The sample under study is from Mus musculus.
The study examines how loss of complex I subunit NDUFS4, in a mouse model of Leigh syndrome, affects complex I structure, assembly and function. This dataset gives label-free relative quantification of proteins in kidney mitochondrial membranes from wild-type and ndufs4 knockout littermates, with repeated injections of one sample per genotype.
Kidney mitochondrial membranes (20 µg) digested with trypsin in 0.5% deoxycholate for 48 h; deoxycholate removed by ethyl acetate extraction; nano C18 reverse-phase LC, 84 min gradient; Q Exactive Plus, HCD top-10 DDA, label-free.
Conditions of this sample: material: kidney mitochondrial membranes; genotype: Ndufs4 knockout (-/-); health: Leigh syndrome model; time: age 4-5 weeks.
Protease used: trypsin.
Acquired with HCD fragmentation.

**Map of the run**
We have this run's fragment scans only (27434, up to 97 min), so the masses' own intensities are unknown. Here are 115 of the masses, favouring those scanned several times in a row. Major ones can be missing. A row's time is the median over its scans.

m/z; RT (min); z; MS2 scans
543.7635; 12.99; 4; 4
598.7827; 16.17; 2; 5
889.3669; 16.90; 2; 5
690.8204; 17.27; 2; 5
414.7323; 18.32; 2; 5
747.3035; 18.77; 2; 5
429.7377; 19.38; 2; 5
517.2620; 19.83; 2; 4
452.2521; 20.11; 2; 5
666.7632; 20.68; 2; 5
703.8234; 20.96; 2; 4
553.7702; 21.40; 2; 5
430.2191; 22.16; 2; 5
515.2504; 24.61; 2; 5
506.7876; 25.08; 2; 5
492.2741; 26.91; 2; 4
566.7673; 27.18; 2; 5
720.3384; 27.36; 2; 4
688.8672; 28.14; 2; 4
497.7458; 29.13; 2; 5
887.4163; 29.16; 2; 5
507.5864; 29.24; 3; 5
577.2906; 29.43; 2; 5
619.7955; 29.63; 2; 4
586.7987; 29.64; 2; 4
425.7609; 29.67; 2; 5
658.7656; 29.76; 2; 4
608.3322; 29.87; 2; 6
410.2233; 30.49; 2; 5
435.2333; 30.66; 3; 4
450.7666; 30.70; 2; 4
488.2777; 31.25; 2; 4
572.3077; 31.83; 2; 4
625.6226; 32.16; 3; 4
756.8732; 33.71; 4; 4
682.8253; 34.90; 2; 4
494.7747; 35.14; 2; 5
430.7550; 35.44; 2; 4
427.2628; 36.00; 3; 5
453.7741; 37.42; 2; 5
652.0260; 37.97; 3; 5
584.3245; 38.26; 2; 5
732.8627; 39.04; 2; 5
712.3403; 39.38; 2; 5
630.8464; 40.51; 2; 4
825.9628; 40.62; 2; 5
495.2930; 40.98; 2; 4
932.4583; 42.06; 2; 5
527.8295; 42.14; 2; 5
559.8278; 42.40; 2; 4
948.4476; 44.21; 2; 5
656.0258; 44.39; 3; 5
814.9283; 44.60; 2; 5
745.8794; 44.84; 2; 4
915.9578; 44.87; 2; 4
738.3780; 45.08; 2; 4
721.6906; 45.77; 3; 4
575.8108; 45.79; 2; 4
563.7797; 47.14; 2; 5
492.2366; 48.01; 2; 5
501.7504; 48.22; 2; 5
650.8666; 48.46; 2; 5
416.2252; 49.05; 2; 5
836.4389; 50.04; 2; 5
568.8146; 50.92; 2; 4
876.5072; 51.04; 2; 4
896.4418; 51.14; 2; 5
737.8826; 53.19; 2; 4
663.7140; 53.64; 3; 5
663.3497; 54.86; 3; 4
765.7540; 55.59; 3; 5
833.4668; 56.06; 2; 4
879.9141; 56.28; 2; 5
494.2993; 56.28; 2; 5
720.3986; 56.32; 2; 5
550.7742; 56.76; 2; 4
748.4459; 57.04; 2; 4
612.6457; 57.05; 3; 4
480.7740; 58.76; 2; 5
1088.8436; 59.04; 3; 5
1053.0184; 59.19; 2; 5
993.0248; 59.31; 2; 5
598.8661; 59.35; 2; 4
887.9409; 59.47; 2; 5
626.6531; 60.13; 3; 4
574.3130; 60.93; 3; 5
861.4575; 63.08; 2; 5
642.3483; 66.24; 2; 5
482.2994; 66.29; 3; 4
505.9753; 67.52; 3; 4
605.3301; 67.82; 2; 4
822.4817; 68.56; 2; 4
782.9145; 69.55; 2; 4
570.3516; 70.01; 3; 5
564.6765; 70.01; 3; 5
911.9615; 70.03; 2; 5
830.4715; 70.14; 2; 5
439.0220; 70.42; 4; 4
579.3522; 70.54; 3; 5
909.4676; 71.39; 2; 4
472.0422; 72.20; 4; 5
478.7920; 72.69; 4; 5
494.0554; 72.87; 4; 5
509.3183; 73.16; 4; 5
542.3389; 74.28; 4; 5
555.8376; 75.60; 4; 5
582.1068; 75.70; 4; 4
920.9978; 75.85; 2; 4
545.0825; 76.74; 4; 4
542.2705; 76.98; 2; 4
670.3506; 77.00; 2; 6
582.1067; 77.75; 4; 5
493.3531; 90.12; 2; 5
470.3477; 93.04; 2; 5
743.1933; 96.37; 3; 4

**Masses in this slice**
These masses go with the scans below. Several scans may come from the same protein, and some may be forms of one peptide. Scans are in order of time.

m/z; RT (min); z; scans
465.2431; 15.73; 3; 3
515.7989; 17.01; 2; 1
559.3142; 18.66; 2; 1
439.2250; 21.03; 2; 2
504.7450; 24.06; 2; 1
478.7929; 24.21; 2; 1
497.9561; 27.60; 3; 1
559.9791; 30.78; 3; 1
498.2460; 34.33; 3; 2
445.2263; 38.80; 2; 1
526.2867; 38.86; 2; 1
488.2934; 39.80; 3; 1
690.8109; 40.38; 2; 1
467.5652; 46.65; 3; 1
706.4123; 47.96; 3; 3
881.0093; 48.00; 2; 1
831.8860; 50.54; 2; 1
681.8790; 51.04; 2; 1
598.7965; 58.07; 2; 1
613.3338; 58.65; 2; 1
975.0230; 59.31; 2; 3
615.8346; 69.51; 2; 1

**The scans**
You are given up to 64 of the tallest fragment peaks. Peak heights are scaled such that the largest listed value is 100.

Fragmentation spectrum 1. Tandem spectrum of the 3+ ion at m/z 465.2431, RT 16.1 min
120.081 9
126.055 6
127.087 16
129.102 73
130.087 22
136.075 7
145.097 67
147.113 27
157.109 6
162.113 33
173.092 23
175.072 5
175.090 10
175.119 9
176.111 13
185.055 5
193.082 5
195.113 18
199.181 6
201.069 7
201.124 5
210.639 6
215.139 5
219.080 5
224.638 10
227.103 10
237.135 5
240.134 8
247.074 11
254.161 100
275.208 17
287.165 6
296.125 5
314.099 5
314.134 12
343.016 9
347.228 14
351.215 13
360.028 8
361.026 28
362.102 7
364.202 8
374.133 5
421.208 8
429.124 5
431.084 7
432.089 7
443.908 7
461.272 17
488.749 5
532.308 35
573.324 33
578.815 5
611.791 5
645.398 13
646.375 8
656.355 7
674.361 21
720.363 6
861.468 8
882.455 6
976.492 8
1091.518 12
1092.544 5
Matched peaks: [(147.113, "y1"), (347.228, "y3"), (573.324, "y5"), (287.165, "y5^2"), (720.363, "y6"), (254.161, "b2"), (351.215, "b3"), (176.111, "b3^2"), (224.638, "b4^2"), (674.361, "b6"), (129.102, "y1-H2O"), (130.087, "y1-NH3"), (882.455, "y8-CH4SO"), (237.135, "b2-NH3"), (656.355, "b6-H2O"), (443.908, "precursor-CH4SO^3"), (296.125, "int PES-H2O"), (314.134, "int PES"), (421.208, "int PPPE")]
Hits:
1. RPPPPEM[Oxidation]PESLK (confidence 0.99)
Source protein: Solute carrier family 25 member 3 (Slc25a3, Q8VEM8)

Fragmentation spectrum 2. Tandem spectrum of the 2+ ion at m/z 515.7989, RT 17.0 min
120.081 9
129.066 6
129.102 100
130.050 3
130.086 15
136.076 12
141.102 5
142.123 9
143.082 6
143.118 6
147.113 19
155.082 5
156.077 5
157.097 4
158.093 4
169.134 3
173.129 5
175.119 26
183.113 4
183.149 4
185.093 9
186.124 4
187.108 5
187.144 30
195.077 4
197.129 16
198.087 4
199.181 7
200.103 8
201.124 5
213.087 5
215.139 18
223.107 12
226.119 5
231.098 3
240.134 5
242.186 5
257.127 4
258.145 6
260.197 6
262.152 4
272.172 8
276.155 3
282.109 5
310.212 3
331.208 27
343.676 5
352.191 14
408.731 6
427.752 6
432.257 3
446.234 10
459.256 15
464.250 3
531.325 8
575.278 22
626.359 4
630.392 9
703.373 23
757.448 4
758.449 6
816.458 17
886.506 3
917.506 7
Matched peaks: [(175.119, "y1"), (331.208, "y3"), (446.234, "y4"), (575.278, "y5"), (703.373, "y6"), (352.191, "y6^2"), (816.458, "y7"), (408.731, "y7^2"), (917.506, "y8"), (459.256, "y8^2"), (215.139, "b2"), (158.093, "y1-NH3"), (343.676, "y6-NH3^2"), (197.129, "b2-H2O"), (310.212, "b3-H2O"), (187.144, "a2")]
Hits:
1. ITLKEDGVR (confidence 0.99)
Source protein: Solute carrier family 25 member 3 (Slc25a3, Q8VEM8)

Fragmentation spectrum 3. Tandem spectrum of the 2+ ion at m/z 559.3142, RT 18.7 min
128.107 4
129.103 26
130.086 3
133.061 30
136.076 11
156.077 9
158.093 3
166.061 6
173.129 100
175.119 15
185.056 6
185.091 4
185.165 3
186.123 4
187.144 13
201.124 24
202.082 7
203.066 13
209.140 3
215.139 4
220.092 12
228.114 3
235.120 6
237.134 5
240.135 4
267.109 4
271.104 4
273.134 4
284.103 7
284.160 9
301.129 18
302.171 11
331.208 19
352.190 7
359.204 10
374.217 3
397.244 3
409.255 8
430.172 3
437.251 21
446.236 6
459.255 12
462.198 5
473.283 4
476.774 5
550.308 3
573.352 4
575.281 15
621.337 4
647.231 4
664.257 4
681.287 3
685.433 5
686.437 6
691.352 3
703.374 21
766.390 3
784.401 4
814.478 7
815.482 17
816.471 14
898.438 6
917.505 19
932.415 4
Against scan 2, this peptide measures about 87.03 Da heavier. Recurring here: that scan's y1, y3, y4, y5, y6, y6^2, y8 and y8^2. Shifted by that mass: that scan's b2 to 302.171 (b3 here).
Matched peaks: [(175.119, "y1"), (331.208, "y3"), (446.236, "y4"), (575.281, "y5"), (703.374, "y6"), (352.190, "y6^2"), (917.505, "y8"), (459.255, "y8^2"), (201.124, "b2"), (302.171, "b3"), (158.093, "y1-NH3"), (284.160, "b3-H2O"), (397.244, "b4-H2O"), (173.129, "a2"), (550.308, "precursor-H2O^2"), (187.144, "int IT-CO"), (215.139, "int IT")]
Hits:
1. SITLKEDGVR (confidence 0.99)
Source protein: Solute carrier family 25 member 3 (Slc25a3, Q8VEM8)

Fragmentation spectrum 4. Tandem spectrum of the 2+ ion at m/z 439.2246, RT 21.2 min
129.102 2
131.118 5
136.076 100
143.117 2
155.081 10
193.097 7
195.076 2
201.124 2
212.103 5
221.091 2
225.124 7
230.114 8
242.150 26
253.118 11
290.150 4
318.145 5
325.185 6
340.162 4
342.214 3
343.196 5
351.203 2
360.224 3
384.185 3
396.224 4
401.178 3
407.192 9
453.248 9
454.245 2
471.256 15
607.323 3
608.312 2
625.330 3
Matched peaks: [(253.118, "y2"), (407.192, "y4"), (242.150, "b2"), (343.196, "b3"), (471.256, "b4"), (625.330, "b6"), (225.124, "b2-NH3"), (325.185, "b3-H2O"), (453.248, "b4-H2O"), (607.323, "b6-H2O"), (155.081, "int PG"), (193.097, "int GY-CO"), (212.103, "int QT-H2O"), (221.091, "int GY"), (230.114, "int QT"), (318.145, "int PGY"), (384.185, "int TQPG"), (136.076, "immonium Y")]
Hits:
1. IQTQPGYA (confidence 0.90)
Source protein: Solute carrier family 25 member 3 (Slc25a3, Q8VEM8)

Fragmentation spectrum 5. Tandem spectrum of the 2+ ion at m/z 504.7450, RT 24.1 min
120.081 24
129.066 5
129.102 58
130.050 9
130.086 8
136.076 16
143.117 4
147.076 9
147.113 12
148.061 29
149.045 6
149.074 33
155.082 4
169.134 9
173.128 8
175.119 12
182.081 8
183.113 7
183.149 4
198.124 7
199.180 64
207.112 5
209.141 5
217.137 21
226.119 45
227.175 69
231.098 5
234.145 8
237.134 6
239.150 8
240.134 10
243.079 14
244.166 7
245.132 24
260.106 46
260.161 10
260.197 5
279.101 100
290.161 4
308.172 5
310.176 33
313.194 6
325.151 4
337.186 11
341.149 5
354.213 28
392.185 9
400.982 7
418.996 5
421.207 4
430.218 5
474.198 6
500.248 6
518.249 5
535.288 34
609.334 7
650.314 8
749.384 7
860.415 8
Matched peaks: [(182.081, "y1"), (310.176, "y2"), (535.288, "y4"), (650.314, "y5"), (749.384, "y6"), (260.106, "b2"), (474.198, "b4"), (421.207, "y3-NH3"), (860.415, "y7-NH3"), (430.218, "y7-H2O^2"), (243.079, "b2-NH3"), (354.213, "int PQK"), (136.076, "immonium Y")]
Hits:
1. MQVDPQKY (confidence 0.99)
Source protein: Solute carrier family 25 member 3 (Slc25a3, Q8VEM8)

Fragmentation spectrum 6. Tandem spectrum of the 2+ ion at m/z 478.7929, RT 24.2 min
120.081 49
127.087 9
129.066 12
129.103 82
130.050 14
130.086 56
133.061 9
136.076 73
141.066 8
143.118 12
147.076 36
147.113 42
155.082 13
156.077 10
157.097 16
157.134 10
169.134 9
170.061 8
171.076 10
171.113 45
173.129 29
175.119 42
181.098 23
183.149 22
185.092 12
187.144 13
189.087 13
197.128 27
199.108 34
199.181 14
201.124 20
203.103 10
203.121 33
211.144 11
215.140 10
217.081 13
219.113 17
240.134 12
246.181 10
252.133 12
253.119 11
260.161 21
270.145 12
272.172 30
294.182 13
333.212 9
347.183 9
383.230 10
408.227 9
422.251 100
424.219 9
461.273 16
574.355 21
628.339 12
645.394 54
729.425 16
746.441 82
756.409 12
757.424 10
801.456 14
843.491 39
Matched peaks: [(147.113, "y1"), (246.181, "y2"), (333.212, "y3"), (461.273, "y4"), (574.355, "y5"), (645.394, "y6"), (746.441, "y7"), (843.491, "y8"), (422.251, "y8^2"), (211.144, "b2"), (383.230, "b4"), (129.103, "y1-H2O"), (130.086, "y1-NH3"), (294.182, "b3-H2O"), (183.149, "a2"), (252.133, "int PTA-H2O"), (270.145, "int PTA")]
Hits:
1. IPTAIQSVK (confidence 0.99)
Source protein: ATP synthase F(0) complex subunit g, mitochondrial (Atp5mg, Q9CPQ8)

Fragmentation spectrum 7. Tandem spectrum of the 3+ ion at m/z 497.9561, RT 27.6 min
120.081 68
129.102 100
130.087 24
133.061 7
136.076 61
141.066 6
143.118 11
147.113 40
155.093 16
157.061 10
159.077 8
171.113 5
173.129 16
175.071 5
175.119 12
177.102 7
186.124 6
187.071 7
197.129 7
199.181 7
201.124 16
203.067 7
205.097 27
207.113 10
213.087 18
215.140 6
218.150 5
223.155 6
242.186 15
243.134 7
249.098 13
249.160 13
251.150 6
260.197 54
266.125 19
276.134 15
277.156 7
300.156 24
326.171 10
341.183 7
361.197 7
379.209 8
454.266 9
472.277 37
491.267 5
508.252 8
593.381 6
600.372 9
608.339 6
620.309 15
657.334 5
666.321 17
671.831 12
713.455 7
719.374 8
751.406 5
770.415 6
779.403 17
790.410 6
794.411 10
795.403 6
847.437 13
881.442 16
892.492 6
Matched peaks: [(147.113, "y1"), (260.197, "y2"), (472.277, "y4"), (600.372, "y5"), (713.455, "y6"), (266.125, "b2"), (379.209, "b3"), (508.252, "b4"), (666.321, "b6"), (779.403, "b7"), (892.492, "b8"), (129.102, "y1-H2O"), (130.087, "y1-NH3"), (242.186, "y2-H2O"), (454.266, "y4-H2O"), (249.098, "b2-NH3"), (361.197, "b3-H2O"), (751.406, "a7"), (326.171, "int PDL"), (341.183, "int KPD")]
Hits:
1. HQIETGLLKPDLK (confidence 0.99)
Source protein: Electrogenic sodium bicarbonate cotransporter 1 (Slc4a4, O88343)

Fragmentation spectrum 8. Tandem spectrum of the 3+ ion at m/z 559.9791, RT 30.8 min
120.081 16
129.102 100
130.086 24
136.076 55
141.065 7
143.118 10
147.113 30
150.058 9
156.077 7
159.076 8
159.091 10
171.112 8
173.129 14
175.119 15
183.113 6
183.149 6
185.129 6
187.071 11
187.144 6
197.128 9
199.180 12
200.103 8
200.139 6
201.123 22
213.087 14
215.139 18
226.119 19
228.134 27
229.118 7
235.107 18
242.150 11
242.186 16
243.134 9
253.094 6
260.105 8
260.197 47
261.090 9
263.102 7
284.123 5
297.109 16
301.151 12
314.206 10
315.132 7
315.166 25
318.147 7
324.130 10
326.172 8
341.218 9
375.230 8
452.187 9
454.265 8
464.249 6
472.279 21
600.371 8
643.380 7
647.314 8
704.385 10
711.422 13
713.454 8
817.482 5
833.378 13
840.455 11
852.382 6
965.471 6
Against scan 7, the neutral mass is about 186.07 Da heavier. Shared peaks include scan 7's y1, y2, y4, y5 and y6. Shifted by that mass: scan 7's b2 to 452.187 (b4 here), b6 to 852.382 (b8 here), b7 to 965.471 (b9 here).
Matched peaks: [(147.113, "y1"), (260.197, "y2"), (472.279, "y4"), (600.371, "y5"), (713.454, "y6"), (187.071, "b2"), (324.130, "b3"), (452.187, "b4"), (852.382, "b8"), (965.471, "b9"), (129.102, "y1-H2O"), (130.086, "y1-NH3"), (242.186, "y2-H2O"), (454.265, "y4-H2O"), (159.076, "a2"), (326.172, "int PDL")]
Hits:
1. ADHQIETGLLKPDLK (confidence 0.99)
Source protein: Electrogenic sodium bicarbonate cotransporter 1 (Slc4a4, O88343)

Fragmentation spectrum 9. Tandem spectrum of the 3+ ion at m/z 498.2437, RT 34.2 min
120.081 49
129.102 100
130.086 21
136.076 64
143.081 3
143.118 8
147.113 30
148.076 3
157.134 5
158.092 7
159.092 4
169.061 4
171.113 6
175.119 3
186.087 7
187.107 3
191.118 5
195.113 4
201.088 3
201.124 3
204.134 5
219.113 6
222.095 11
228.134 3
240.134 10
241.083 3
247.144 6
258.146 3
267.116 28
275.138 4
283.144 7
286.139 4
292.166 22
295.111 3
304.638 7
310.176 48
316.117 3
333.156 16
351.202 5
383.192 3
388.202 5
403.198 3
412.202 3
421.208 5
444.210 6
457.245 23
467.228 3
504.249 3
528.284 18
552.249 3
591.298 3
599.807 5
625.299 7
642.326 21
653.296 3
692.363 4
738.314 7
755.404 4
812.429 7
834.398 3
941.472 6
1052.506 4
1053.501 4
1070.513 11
Matched peaks: [(147.113, "y1"), (310.176, "y2"), (457.245, "y3"), (528.284, "y4"), (642.326, "y5"), (755.404, "y6"), (812.429, "y7"), (941.472, "y8"), (1070.513, "y9"), (599.807, "y10^2"), (295.111, "b2"), (552.249, "b4"), (738.314, "b6"), (129.102, "y1-H2O"), (130.086, "y1-NH3"), (292.166, "y2-H2O"), (625.299, "y5-NH3"), (1052.506, "y9-H2O"), (591.298, "y10-NH3^2"), (267.116, "a2"), (143.118, "int GL-CO"), (158.092, "int NA-CO"), (171.113, "int GL"), (186.087, "int NA"), (191.118, "int AF-CO"), (219.113, "int AF"), (228.134, "int LN"), (240.134, "int KE-H2O"), (258.146, "int KE"), (316.117, "int EEG"), (333.156, "int NAF"), (403.198, "int YKE-H2O"), (421.208, "int YKE"), (444.210, "int KEEG"), (120.081, "immonium F"), (136.076, "immonium Y"), (1053.501, "y9-H2O iso1")]
Hits:
1. MYKEEGLNAFYK (confidence 0.99)
Source protein: Solute carrier family 25 member 3 (Slc25a3, Q8VEM8)

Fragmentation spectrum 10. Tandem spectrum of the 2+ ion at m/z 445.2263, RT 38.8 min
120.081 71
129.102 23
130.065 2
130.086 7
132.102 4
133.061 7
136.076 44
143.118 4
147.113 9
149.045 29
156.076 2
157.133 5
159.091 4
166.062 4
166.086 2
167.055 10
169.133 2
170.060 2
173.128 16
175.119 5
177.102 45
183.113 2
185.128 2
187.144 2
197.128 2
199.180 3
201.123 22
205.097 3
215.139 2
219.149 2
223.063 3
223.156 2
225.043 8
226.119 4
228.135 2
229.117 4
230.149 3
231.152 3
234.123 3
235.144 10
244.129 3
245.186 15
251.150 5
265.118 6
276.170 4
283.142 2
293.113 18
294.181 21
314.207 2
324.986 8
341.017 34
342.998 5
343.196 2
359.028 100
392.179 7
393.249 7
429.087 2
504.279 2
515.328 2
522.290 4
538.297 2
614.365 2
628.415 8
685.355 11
Matched peaks: [(147.113, "y1"), (294.181, "y2"), (393.249, "y3"), (522.290, "y4"), (685.355, "y5"), (205.097, "b2"), (129.102, "y1-H2O"), (130.086, "y1-NH3"), (276.170, "y2-H2O"), (504.279, "y4-H2O"), (177.102, "a2"), (392.179, "int YEV"), (120.081, "immonium F"), (136.076, "immonium Y")]
Hits:
1. GFYEVFK (confidence 0.85)
Source protein: Solute carrier family 25 member 3 (Slc25a3, Q8VEM8)

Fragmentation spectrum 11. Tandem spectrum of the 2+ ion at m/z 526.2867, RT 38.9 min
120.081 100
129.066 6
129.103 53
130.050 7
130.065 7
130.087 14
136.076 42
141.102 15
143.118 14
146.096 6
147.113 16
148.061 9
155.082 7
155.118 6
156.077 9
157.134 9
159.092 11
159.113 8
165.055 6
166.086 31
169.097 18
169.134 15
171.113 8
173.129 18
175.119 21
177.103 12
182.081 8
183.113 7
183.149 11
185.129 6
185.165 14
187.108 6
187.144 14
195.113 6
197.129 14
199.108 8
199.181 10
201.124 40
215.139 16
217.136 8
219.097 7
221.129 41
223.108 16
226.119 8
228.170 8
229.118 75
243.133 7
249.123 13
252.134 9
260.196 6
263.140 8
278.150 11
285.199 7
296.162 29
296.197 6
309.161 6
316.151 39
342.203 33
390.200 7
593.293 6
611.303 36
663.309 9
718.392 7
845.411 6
Matched peaks: [(148.061, "y1"), (219.097, "y2"), (316.151, "y3"), (611.303, "y6"), (229.118, "b2"), (342.203, "b3"), (130.050, "y1-H2O"), (593.293, "y6-H2O"), (201.124, "a2"), (278.150, "int PPT-H2O"), (296.162, "int PPT")]
Hits:
1. VELVPPTPAE (confidence 0.99)
Source protein: ATP synthase F(0) complex subunit g, mitochondrial (Atp5mg, Q9CPQ8)

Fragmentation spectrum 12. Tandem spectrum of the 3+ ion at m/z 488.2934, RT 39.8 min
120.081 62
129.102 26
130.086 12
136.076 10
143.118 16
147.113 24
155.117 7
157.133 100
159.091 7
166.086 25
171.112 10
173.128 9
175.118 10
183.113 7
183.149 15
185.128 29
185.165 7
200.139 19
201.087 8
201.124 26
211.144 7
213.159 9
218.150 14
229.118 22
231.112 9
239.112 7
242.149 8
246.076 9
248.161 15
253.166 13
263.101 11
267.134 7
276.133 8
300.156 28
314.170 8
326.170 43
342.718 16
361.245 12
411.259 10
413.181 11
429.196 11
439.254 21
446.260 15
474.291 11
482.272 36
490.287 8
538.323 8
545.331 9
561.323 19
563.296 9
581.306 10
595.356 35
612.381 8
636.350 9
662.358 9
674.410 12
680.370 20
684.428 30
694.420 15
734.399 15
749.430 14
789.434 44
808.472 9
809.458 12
Matched peaks: [(147.113, "y1"), (474.291, "y4"), (684.428, "y6"), (342.718, "y6^2"), (171.112, "b2"), (581.306, "b6"), (680.370, "b7"), (129.102, "y1-H2O"), (130.086, "y1-NH3"), (694.420, "y13-H2O^2"), (563.296, "b6-H2O"), (662.358, "b7-H2O"), (143.118, "a2")]
Hits:
1. GLTHTAVVPLDLVK (confidence 0.85)
Source protein: Solute carrier family 25 member 3 (Slc25a3, Q8VEM8)

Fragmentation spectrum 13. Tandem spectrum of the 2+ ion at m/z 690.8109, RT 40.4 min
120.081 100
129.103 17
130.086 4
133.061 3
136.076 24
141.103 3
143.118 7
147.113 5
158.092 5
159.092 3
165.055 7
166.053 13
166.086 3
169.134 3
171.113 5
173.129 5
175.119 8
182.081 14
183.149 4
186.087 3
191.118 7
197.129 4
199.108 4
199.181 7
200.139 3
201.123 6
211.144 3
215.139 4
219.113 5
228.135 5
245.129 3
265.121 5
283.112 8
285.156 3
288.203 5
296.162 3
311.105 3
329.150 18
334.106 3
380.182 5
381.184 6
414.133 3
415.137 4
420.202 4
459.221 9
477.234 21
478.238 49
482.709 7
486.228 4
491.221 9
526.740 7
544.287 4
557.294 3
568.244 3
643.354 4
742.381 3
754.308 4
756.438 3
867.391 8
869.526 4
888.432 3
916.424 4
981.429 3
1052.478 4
Matched peaks: [(182.081, "y1"), (329.150, "y2"), (311.105, "b2"), (568.244, "b4"), (754.308, "b6"), (867.391, "b7"), (981.429, "b8"), (491.221, "b8^2"), (1052.478, "b9"), (526.740, "b9^2"), (482.709, "b8-NH3^2"), (283.112, "a2"), (143.118, "int GL-CO"), (158.092, "int NA-CO"), (171.113, "int GL"), (186.087, "int NA"), (191.118, "int AF-CO"), (200.139, "int LN-CO"), (219.113, "int AF"), (228.135, "int LN"), (285.156, "int GLN"), (120.081, "immonium F"), (136.076, "immonium Y")]
Hits:
1. M[Oxidation]YKEEGLNAFY (confidence 0.99)
Source protein: Solute carrier family 25 member 3 (Slc25a3, Q8VEM8)

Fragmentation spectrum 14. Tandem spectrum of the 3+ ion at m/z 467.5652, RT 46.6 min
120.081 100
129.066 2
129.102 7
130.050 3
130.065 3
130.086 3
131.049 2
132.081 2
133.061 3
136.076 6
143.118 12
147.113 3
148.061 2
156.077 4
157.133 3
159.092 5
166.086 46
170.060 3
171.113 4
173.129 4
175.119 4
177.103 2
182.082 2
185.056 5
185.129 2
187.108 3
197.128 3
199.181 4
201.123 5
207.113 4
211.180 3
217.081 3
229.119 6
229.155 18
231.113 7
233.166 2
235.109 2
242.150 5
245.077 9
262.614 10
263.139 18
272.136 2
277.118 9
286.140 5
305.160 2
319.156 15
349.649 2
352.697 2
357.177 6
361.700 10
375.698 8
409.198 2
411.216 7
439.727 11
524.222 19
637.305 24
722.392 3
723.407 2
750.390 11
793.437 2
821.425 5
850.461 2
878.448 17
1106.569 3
Matched peaks: [(166.086, "y1"), (272.136, "b2"), (409.198, "b3"), (524.222, "b4"), (262.614, "b4^2"), (637.305, "b5"), (319.156, "b5^2"), (750.390, "b6"), (375.698, "b6^2"), (821.425, "b7"), (411.216, "b7^2"), (878.448, "b8"), (439.727, "b8^2"), (277.118, "y2-H2O"), (722.392, "a6"), (793.437, "a7"), (129.066, "int AG"), (143.118, "int GI-CO"), (157.133, "int IA-CO"), (171.113, "int GI"), (185.129, "int IA"), (201.123, "int DL-CO"), (217.081, "int DE-CO"), (229.119, "int DL"), (242.150, "int IAG"), (245.077, "int DE"), (286.140, "int GID"), (357.177, "int AGID"), (120.081, "immonium F")]
Hits:
1. DRHDLIAGIDEF (confidence 0.99)
Source protein: Electrogenic sodium bicarbonate cotransporter 1 (Slc4a4, O88343)

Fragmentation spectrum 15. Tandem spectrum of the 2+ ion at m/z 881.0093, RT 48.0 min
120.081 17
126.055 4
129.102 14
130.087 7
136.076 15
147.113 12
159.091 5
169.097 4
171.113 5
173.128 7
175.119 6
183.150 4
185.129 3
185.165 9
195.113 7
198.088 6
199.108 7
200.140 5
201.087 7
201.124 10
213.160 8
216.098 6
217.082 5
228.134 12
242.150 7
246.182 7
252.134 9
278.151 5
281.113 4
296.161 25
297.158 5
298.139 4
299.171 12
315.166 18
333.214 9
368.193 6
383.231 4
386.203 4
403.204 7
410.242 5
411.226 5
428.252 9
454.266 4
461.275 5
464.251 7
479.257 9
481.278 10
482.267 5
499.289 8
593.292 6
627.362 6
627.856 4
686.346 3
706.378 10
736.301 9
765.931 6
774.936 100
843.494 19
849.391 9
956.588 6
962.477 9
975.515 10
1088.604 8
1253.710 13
Relative to scan 6, the neutral mass is about 804.43 Da heavier. Shared peaks include that scan's y1, y2, y3, y4 and y8.
Matched peaks: [(147.113, "y1"), (246.182, "y2"), (333.214, "y3"), (461.275, "y4"), (843.494, "y8"), (1253.710, "y12"), (627.362, "y12^2"), (774.936, "y15^2"), (213.160, "b2"), (129.102, "y1-H2O"), (130.087, "y1-NH3"), (765.931, "y15-H2O^2"), (185.165, "a2"), (278.151, "int PPT-H2O"), (296.161, "int PPT"), (297.158, "int QSV-H2O"), (298.139, "int PAE"), (315.166, "int QSV"), (383.231, "int IPTA"), (411.226, "int PAEI"), (428.252, "int IQSV"), (464.251, "int PPTPA"), (593.292, "int PPTPAE")]
Hits:
1. LVPPTPAEIPTAIQSVK (confidence 0.99)
Source protein: ATP synthase F(0) complex subunit g, mitochondrial (Atp5mg, Q9CPQ8)

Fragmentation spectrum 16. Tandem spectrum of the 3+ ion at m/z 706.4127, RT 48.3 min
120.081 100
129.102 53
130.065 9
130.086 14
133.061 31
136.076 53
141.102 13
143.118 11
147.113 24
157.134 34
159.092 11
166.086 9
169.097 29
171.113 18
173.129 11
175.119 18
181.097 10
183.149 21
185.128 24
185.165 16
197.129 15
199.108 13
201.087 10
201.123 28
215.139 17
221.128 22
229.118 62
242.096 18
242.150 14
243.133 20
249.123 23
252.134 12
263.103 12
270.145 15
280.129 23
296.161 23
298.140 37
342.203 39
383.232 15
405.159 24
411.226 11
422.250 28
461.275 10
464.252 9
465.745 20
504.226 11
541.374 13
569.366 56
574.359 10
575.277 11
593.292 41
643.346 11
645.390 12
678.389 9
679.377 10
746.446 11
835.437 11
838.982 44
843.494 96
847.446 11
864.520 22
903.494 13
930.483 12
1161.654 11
Relative to scan 15, the neutral mass is about 356.21 Da heavier. Recurring here: that scan's y1, y4 and y8. Moved by the same mass: scan 15's b2 to 569.366 (b5 here).
Matched peaks: [(147.113, "y1"), (461.275, "y4"), (574.359, "y5"), (645.390, "y6"), (746.446, "y7"), (843.494, "y8"), (422.250, "y8^2"), (569.366, "b5"), (864.520, "b8"), (1161.654, "b11"), (129.102, "y1-H2O"), (130.086, "y1-NH3"), (541.374, "a5"), (252.134, "int TPA-H2O"), (270.145, "int TPA"), (280.129, "int PAE-H2O"), (296.161, "int PPT"), (298.140, "int PAE"), (342.203, "int VEL"), (383.232, "int IPTA"), (411.226, "int PAEI"), (464.252, "int PPTPA"), (593.292, "int PPTPAE")]
Hits:
1. KVELVPPTPAEIPTAIQSVK (confidence 0.90)
Source protein: ATP synthase F(0) complex subunit g, mitochondrial (Atp5mg, Q9CPQ8)

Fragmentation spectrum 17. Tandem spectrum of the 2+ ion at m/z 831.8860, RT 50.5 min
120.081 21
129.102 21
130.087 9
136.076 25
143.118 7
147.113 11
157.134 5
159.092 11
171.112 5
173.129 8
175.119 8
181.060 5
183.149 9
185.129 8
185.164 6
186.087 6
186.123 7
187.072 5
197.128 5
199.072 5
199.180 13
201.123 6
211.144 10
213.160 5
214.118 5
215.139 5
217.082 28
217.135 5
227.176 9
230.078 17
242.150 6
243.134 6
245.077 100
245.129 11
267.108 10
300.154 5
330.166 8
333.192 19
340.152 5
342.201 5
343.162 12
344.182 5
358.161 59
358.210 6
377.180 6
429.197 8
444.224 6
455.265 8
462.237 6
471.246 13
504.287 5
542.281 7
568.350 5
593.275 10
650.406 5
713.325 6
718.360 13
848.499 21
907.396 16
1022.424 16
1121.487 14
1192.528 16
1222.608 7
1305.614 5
Matched peaks: [(147.113, "y1"), (333.192, "y2"), (462.237, "y3"), (593.275, "y4"), (907.396, "y7"), (1022.424, "y8"), (1121.487, "y9"), (1192.528, "y10"), (1305.614, "y11"), (245.077, "b2"), (358.161, "b3"), (471.246, "b4"), (542.281, "b5"), (129.102, "y1-H2O"), (130.087, "y1-NH3"), (444.224, "y3-H2O"), (340.152, "b3-H2O"), (217.082, "a2"), (330.166, "a3"), (143.118, "int AV-CO"), (157.134, "int LA-CO"), (171.112, "int AV"), (185.129, "int LA"), (186.087, "int GQ"), (199.180, "int LL-CO"), (215.139, "int EL-CO"), (227.176, "int LL"), (243.134, "int EL"), (343.162, "int AVDG"), (159.092, "immonium W")]
Hits:
1. DELLAVDGQEMEWK (confidence 0.99)
Source protein: Electrogenic sodium bicarbonate cotransporter 1 (Slc4a4, O88343)

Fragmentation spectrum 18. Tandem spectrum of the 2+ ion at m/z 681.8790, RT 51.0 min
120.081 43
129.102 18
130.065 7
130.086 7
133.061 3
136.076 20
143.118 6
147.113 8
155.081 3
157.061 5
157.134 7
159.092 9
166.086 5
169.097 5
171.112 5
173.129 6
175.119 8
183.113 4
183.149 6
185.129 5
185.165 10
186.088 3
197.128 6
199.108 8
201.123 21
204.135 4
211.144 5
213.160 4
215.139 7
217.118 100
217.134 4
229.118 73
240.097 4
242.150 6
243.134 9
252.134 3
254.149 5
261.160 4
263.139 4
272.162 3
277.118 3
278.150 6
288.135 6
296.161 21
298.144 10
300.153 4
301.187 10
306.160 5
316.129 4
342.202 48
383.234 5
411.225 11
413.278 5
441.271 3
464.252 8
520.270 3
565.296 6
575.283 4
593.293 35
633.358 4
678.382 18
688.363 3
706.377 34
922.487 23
Matched peaks: [(217.118, "y2"), (922.487, "y9"), (229.118, "b2"), (342.202, "b3"), (441.271, "b4"), (199.108, "y2-H2O"), (201.123, "a2"), (413.278, "a4"), (278.150, "int PPT-H2O"), (296.161, "int PPT"), (411.225, "int PAEI"), (464.252, "int PPTPA"), (593.293, "int PPTPAE")]
Hits:
1. VELVPPTPAEIPT (confidence 0.35)
Source protein: ATP synthase F(0) complex subunit g, mitochondrial (Atp5mg, Q9CPQ8), if the peptide is right

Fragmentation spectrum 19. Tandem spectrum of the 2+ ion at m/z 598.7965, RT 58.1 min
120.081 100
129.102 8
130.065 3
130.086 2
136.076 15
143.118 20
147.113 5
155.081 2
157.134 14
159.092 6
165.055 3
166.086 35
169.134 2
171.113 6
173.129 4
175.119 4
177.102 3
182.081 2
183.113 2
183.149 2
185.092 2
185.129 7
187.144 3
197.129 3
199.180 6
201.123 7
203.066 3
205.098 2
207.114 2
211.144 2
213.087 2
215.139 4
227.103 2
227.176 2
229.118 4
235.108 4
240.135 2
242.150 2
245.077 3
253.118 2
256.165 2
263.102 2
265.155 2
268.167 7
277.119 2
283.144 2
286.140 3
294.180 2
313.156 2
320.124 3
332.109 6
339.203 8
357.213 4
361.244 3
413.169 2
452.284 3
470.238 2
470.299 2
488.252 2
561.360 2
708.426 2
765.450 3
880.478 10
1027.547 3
Matched peaks: [(166.086, "y1"), (265.155, "y2"), (185.129, "b2"), (256.165, "b3"), (357.213, "b4"), (470.299, "b5"), (339.203, "b4-H2O"), (452.284, "b5-H2O"), (157.134, "a2"), (187.144, "int TL-CO"), (197.129, "int TL-H2O"), (201.123, "int EV-CO"), (203.066, "int SD"), (215.139, "int TL"), (229.118, "int EV"), (245.077, "int DE"), (332.109, "int SDE"), (120.081, "immonium F")]
Hits:
1. AIATLMSDEVF (confidence 0.99)
Source protein: Electrogenic sodium bicarbonate cotransporter 1 (Slc4a4, O88343)

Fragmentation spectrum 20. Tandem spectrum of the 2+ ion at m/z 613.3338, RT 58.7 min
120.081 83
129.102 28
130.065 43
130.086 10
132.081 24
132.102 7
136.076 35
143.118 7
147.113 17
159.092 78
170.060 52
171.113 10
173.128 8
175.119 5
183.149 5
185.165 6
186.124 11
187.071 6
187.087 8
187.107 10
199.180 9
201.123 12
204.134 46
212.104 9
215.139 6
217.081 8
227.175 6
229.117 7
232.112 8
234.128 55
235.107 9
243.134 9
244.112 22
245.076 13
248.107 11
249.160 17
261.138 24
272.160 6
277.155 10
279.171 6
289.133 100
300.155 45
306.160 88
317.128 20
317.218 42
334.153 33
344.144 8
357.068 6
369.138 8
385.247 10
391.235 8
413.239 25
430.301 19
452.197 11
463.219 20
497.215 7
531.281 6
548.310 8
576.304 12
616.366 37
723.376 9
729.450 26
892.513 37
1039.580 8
Matched peaks: [(147.113, "y1"), (204.134, "y2"), (317.218, "y3"), (430.301, "y4"), (616.366, "y6"), (729.450, "y7"), (892.513, "y8"), (1039.580, "y9"), (334.153, "b2"), (497.215, "b3"), (129.102, "y1-H2O"), (130.086, "y1-NH3"), (186.124, "y2-H2O"), (187.107, "y2-NH3"), (306.160, "a2"), (143.118, "int IG-CO"), (171.113, "int IG"), (187.071, "int GE"), (199.180, "int II-CO"), (215.139, "int EI-CO"), (227.175, "int II"), (243.134, "int EI"), (249.160, "int YI-CO"), (277.155, "int YI"), (300.155, "int IGE"), (413.239, "int IGEI"), (463.219, "int YIGE"), (120.081, "immonium F"), (136.076, "immonium Y"), (159.092, "immonium W")]
Hits:
1. WFYIGEIIGK (confidence 0.99)
Source protein: ATP synthase F(0) complex subunit g, mitochondrial (Atp5mg, Q9CPQ8)

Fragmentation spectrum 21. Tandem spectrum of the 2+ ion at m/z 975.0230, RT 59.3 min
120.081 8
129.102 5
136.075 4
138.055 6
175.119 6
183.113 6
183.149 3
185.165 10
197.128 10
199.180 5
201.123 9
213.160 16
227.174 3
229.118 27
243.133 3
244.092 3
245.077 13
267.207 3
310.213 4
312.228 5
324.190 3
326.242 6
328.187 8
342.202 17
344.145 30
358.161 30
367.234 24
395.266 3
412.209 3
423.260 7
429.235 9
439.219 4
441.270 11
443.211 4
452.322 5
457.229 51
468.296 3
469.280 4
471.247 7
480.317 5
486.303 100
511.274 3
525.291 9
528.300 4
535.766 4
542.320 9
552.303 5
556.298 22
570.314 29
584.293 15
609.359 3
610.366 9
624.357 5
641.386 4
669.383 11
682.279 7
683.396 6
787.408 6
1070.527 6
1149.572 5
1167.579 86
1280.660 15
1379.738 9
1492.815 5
Matched peaks: [(175.119, "y1"), (486.303, "y4"), (787.408, "y6"), (1070.527, "y9"), (535.766, "y9^2"), (1167.579, "y10"), (584.293, "y10^2"), (1280.660, "y11"), (1379.738, "y12"), (1492.815, "y13"), (229.118, "b2"), (358.161, "b3"), (457.229, "b4"), (570.314, "b5"), (669.383, "b6"), (468.296, "y4-H2O"), (469.280, "y4-NH3"), (1149.572, "y10-H2O"), (439.219, "b4-H2O"), (552.303, "b5-H2O"), (201.123, "a2"), (429.235, "a4"), (542.320, "a5"), (641.386, "a6"), (185.165, "int VI-CO"), (213.160, "int VI"), (245.077, "int DE"), (310.213, "int VLP"), (312.228, "int VIV"), (324.190, "int EVI-H2O"), (326.242, "int IVL"), (342.202, "int EVI"), (344.145, "int DEV"), (441.270, "int EVIV"), (682.279, "int PPGEWD")]
Hits:
1. LDEVIVLPPGEWDPTIR (confidence 0.99)
Source protein: Electrogenic sodium bicarbonate cotransporter 1 (Slc4a4, O88343)

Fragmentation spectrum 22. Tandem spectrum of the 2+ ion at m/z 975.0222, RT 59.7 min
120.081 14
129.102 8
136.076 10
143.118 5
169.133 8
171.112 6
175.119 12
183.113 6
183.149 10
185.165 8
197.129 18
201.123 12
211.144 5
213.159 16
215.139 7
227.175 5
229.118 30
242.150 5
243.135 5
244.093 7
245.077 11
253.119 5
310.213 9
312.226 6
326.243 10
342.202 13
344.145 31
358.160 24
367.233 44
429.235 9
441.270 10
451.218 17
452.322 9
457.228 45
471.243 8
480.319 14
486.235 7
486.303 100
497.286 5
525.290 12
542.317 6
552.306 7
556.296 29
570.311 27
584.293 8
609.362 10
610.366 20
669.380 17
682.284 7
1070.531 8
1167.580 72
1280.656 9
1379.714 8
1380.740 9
Same precursor as scan 21 and at about the same time. The peaks in common include that scan's b5, b6, y1, y4, y9, y10, y10^2 and y11.
Matched peaks: [(175.119, "y1"), (486.303, "y4"), (1070.531, "y9"), (1167.580, "y10"), (584.293, "y10^2"), (1280.656, "y11"), (229.118, "b2"), (358.160, "b3"), (457.228, "b4"), (570.311, "b5"), (669.380, "b6"), (552.306, "b5-H2O"), (201.123, "a2"), (429.235, "a4"), (542.317, "a5"), (183.149, "int LP-CO"), (185.165, "int VI-CO"), (197.129, "int TI-H2O"), (211.144, "int LP"), (213.159, "int VI"), (215.139, "int TI"), (245.077, "int DE"), (310.213, "int VLP"), (312.226, "int VIV"), (326.243, "int IVL"), (342.202, "int EVI"), (344.145, "int DEV"), (441.270, "int EVIV"), (682.284, "int PPGEWD")]
Hits:
1. LDEVIVLPPGEWDPTIR (confidence 0.99)
Source protein: Electrogenic sodium bicarbonate cotransporter 1 (Slc4a4, O88343)

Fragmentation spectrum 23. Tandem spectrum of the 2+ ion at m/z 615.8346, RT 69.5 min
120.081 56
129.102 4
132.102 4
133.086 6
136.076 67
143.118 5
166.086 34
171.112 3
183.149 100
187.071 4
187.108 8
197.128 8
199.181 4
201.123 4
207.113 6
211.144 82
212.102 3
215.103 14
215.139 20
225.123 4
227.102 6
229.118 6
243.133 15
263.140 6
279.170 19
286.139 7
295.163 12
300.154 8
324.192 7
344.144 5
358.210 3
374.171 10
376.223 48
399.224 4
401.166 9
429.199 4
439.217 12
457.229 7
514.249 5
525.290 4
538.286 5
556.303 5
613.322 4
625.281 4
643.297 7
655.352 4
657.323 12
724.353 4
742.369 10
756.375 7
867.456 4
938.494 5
Matched peaks: [(166.086, "y1"), (279.170, "y2"), (376.223, "y3"), (243.133, "b2"), (457.229, "b4"), (556.303, "b5"), (742.369, "b7"), (358.210, "y3-H2O"), (225.123, "b2-H2O"), (324.192, "b3-H2O"), (439.217, "b4-H2O"), (538.286, "b5-H2O"), (724.353, "b7-H2O"), (215.139, "a2"), (286.139, "int VEG"), (300.154, "int EGI"), (344.144, "int DVE"), (399.224, "int VEGI"), (401.166, "int DVEG"), (120.081, "immonium F")]
Hits:
1. ELVDVEGIPLF (confidence 0.99)
Source protein: Sulfotransferase 1 family member D1 (Sult1d1, Q3UZZ6)

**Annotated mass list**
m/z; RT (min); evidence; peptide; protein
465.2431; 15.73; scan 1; RPPPPEM[Oxidation]PESLK; Slc25a3
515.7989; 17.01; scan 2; ITLKEDGVR; Slc25a3
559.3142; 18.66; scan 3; SITLKEDGVR; Slc25a3
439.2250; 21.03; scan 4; IQTQPGYA; Slc25a3
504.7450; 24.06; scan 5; MQVDPQKY; Slc25a3
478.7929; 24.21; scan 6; IPTAIQSVK; Atp5mg
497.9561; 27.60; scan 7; HQIETGLLKPDLK; Slc4a4
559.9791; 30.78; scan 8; ADHQIETGLLKPDLK; Slc4a4
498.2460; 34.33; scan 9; MYKEEGLNAFYK; Slc25a3
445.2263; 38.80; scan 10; GFYEVFK; Slc25a3
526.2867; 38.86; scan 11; VELVPPTPAE; Atp5mg
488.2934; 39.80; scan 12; GLTHTAVVPLDLVK; Slc25a3
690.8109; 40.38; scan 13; M[Oxidation]YKEEGLNAFY; Slc25a3
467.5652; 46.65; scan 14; DRHDLIAGIDEF; Slc4a4
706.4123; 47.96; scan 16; KVELVPPTPAEIPTAIQSVK; Atp5mg
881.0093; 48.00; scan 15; LVPPTPAEIPTAIQSVK; Atp5mg
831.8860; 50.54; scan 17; DELLAVDGQEMEWK; Slc4a4
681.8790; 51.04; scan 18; VELVPPTPAEIPT (only a guess); Atp5mg, if the peptide is right
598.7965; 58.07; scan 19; AIATLMSDEVF; Slc4a4
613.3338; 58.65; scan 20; WFYIGEIIGK; Atp5mg
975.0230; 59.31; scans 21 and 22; LDEVIVLPPGEWDPTIR; Slc4a4
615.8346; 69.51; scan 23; ELVDVEGIPLF; Sult1d1

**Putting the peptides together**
- Scans 1, 2, 3, 4, 5, 9, 10, 12 and 13: 9 peptides of Solute carrier family 25 member 3 (Slc25a3, Q8VEM8). These scans cover residues 72-85, 88-95, 103-112, 134-140, 185-192, 202-213 and 339-350 of its 357 residues.
- Scans 6, 11, 15, 16 and 20: 5 peptides of ATP synthase F(0) complex subunit g, mitochondrial (Atp5mg, Q9CPQ8). These scans cover residues 35-54 and 86-95 of its 103 residues. Scan 18 may belong here too.
- Scans 7, 8, 14, 17, 19, 21 and 22: 6 peptides of Electrogenic sodium bicarbonate cotransporter 1 (Slc4a4, O88343). These scans cover residues 113-126, 187-201, 343-353 and 362-390 of its 1079 residues.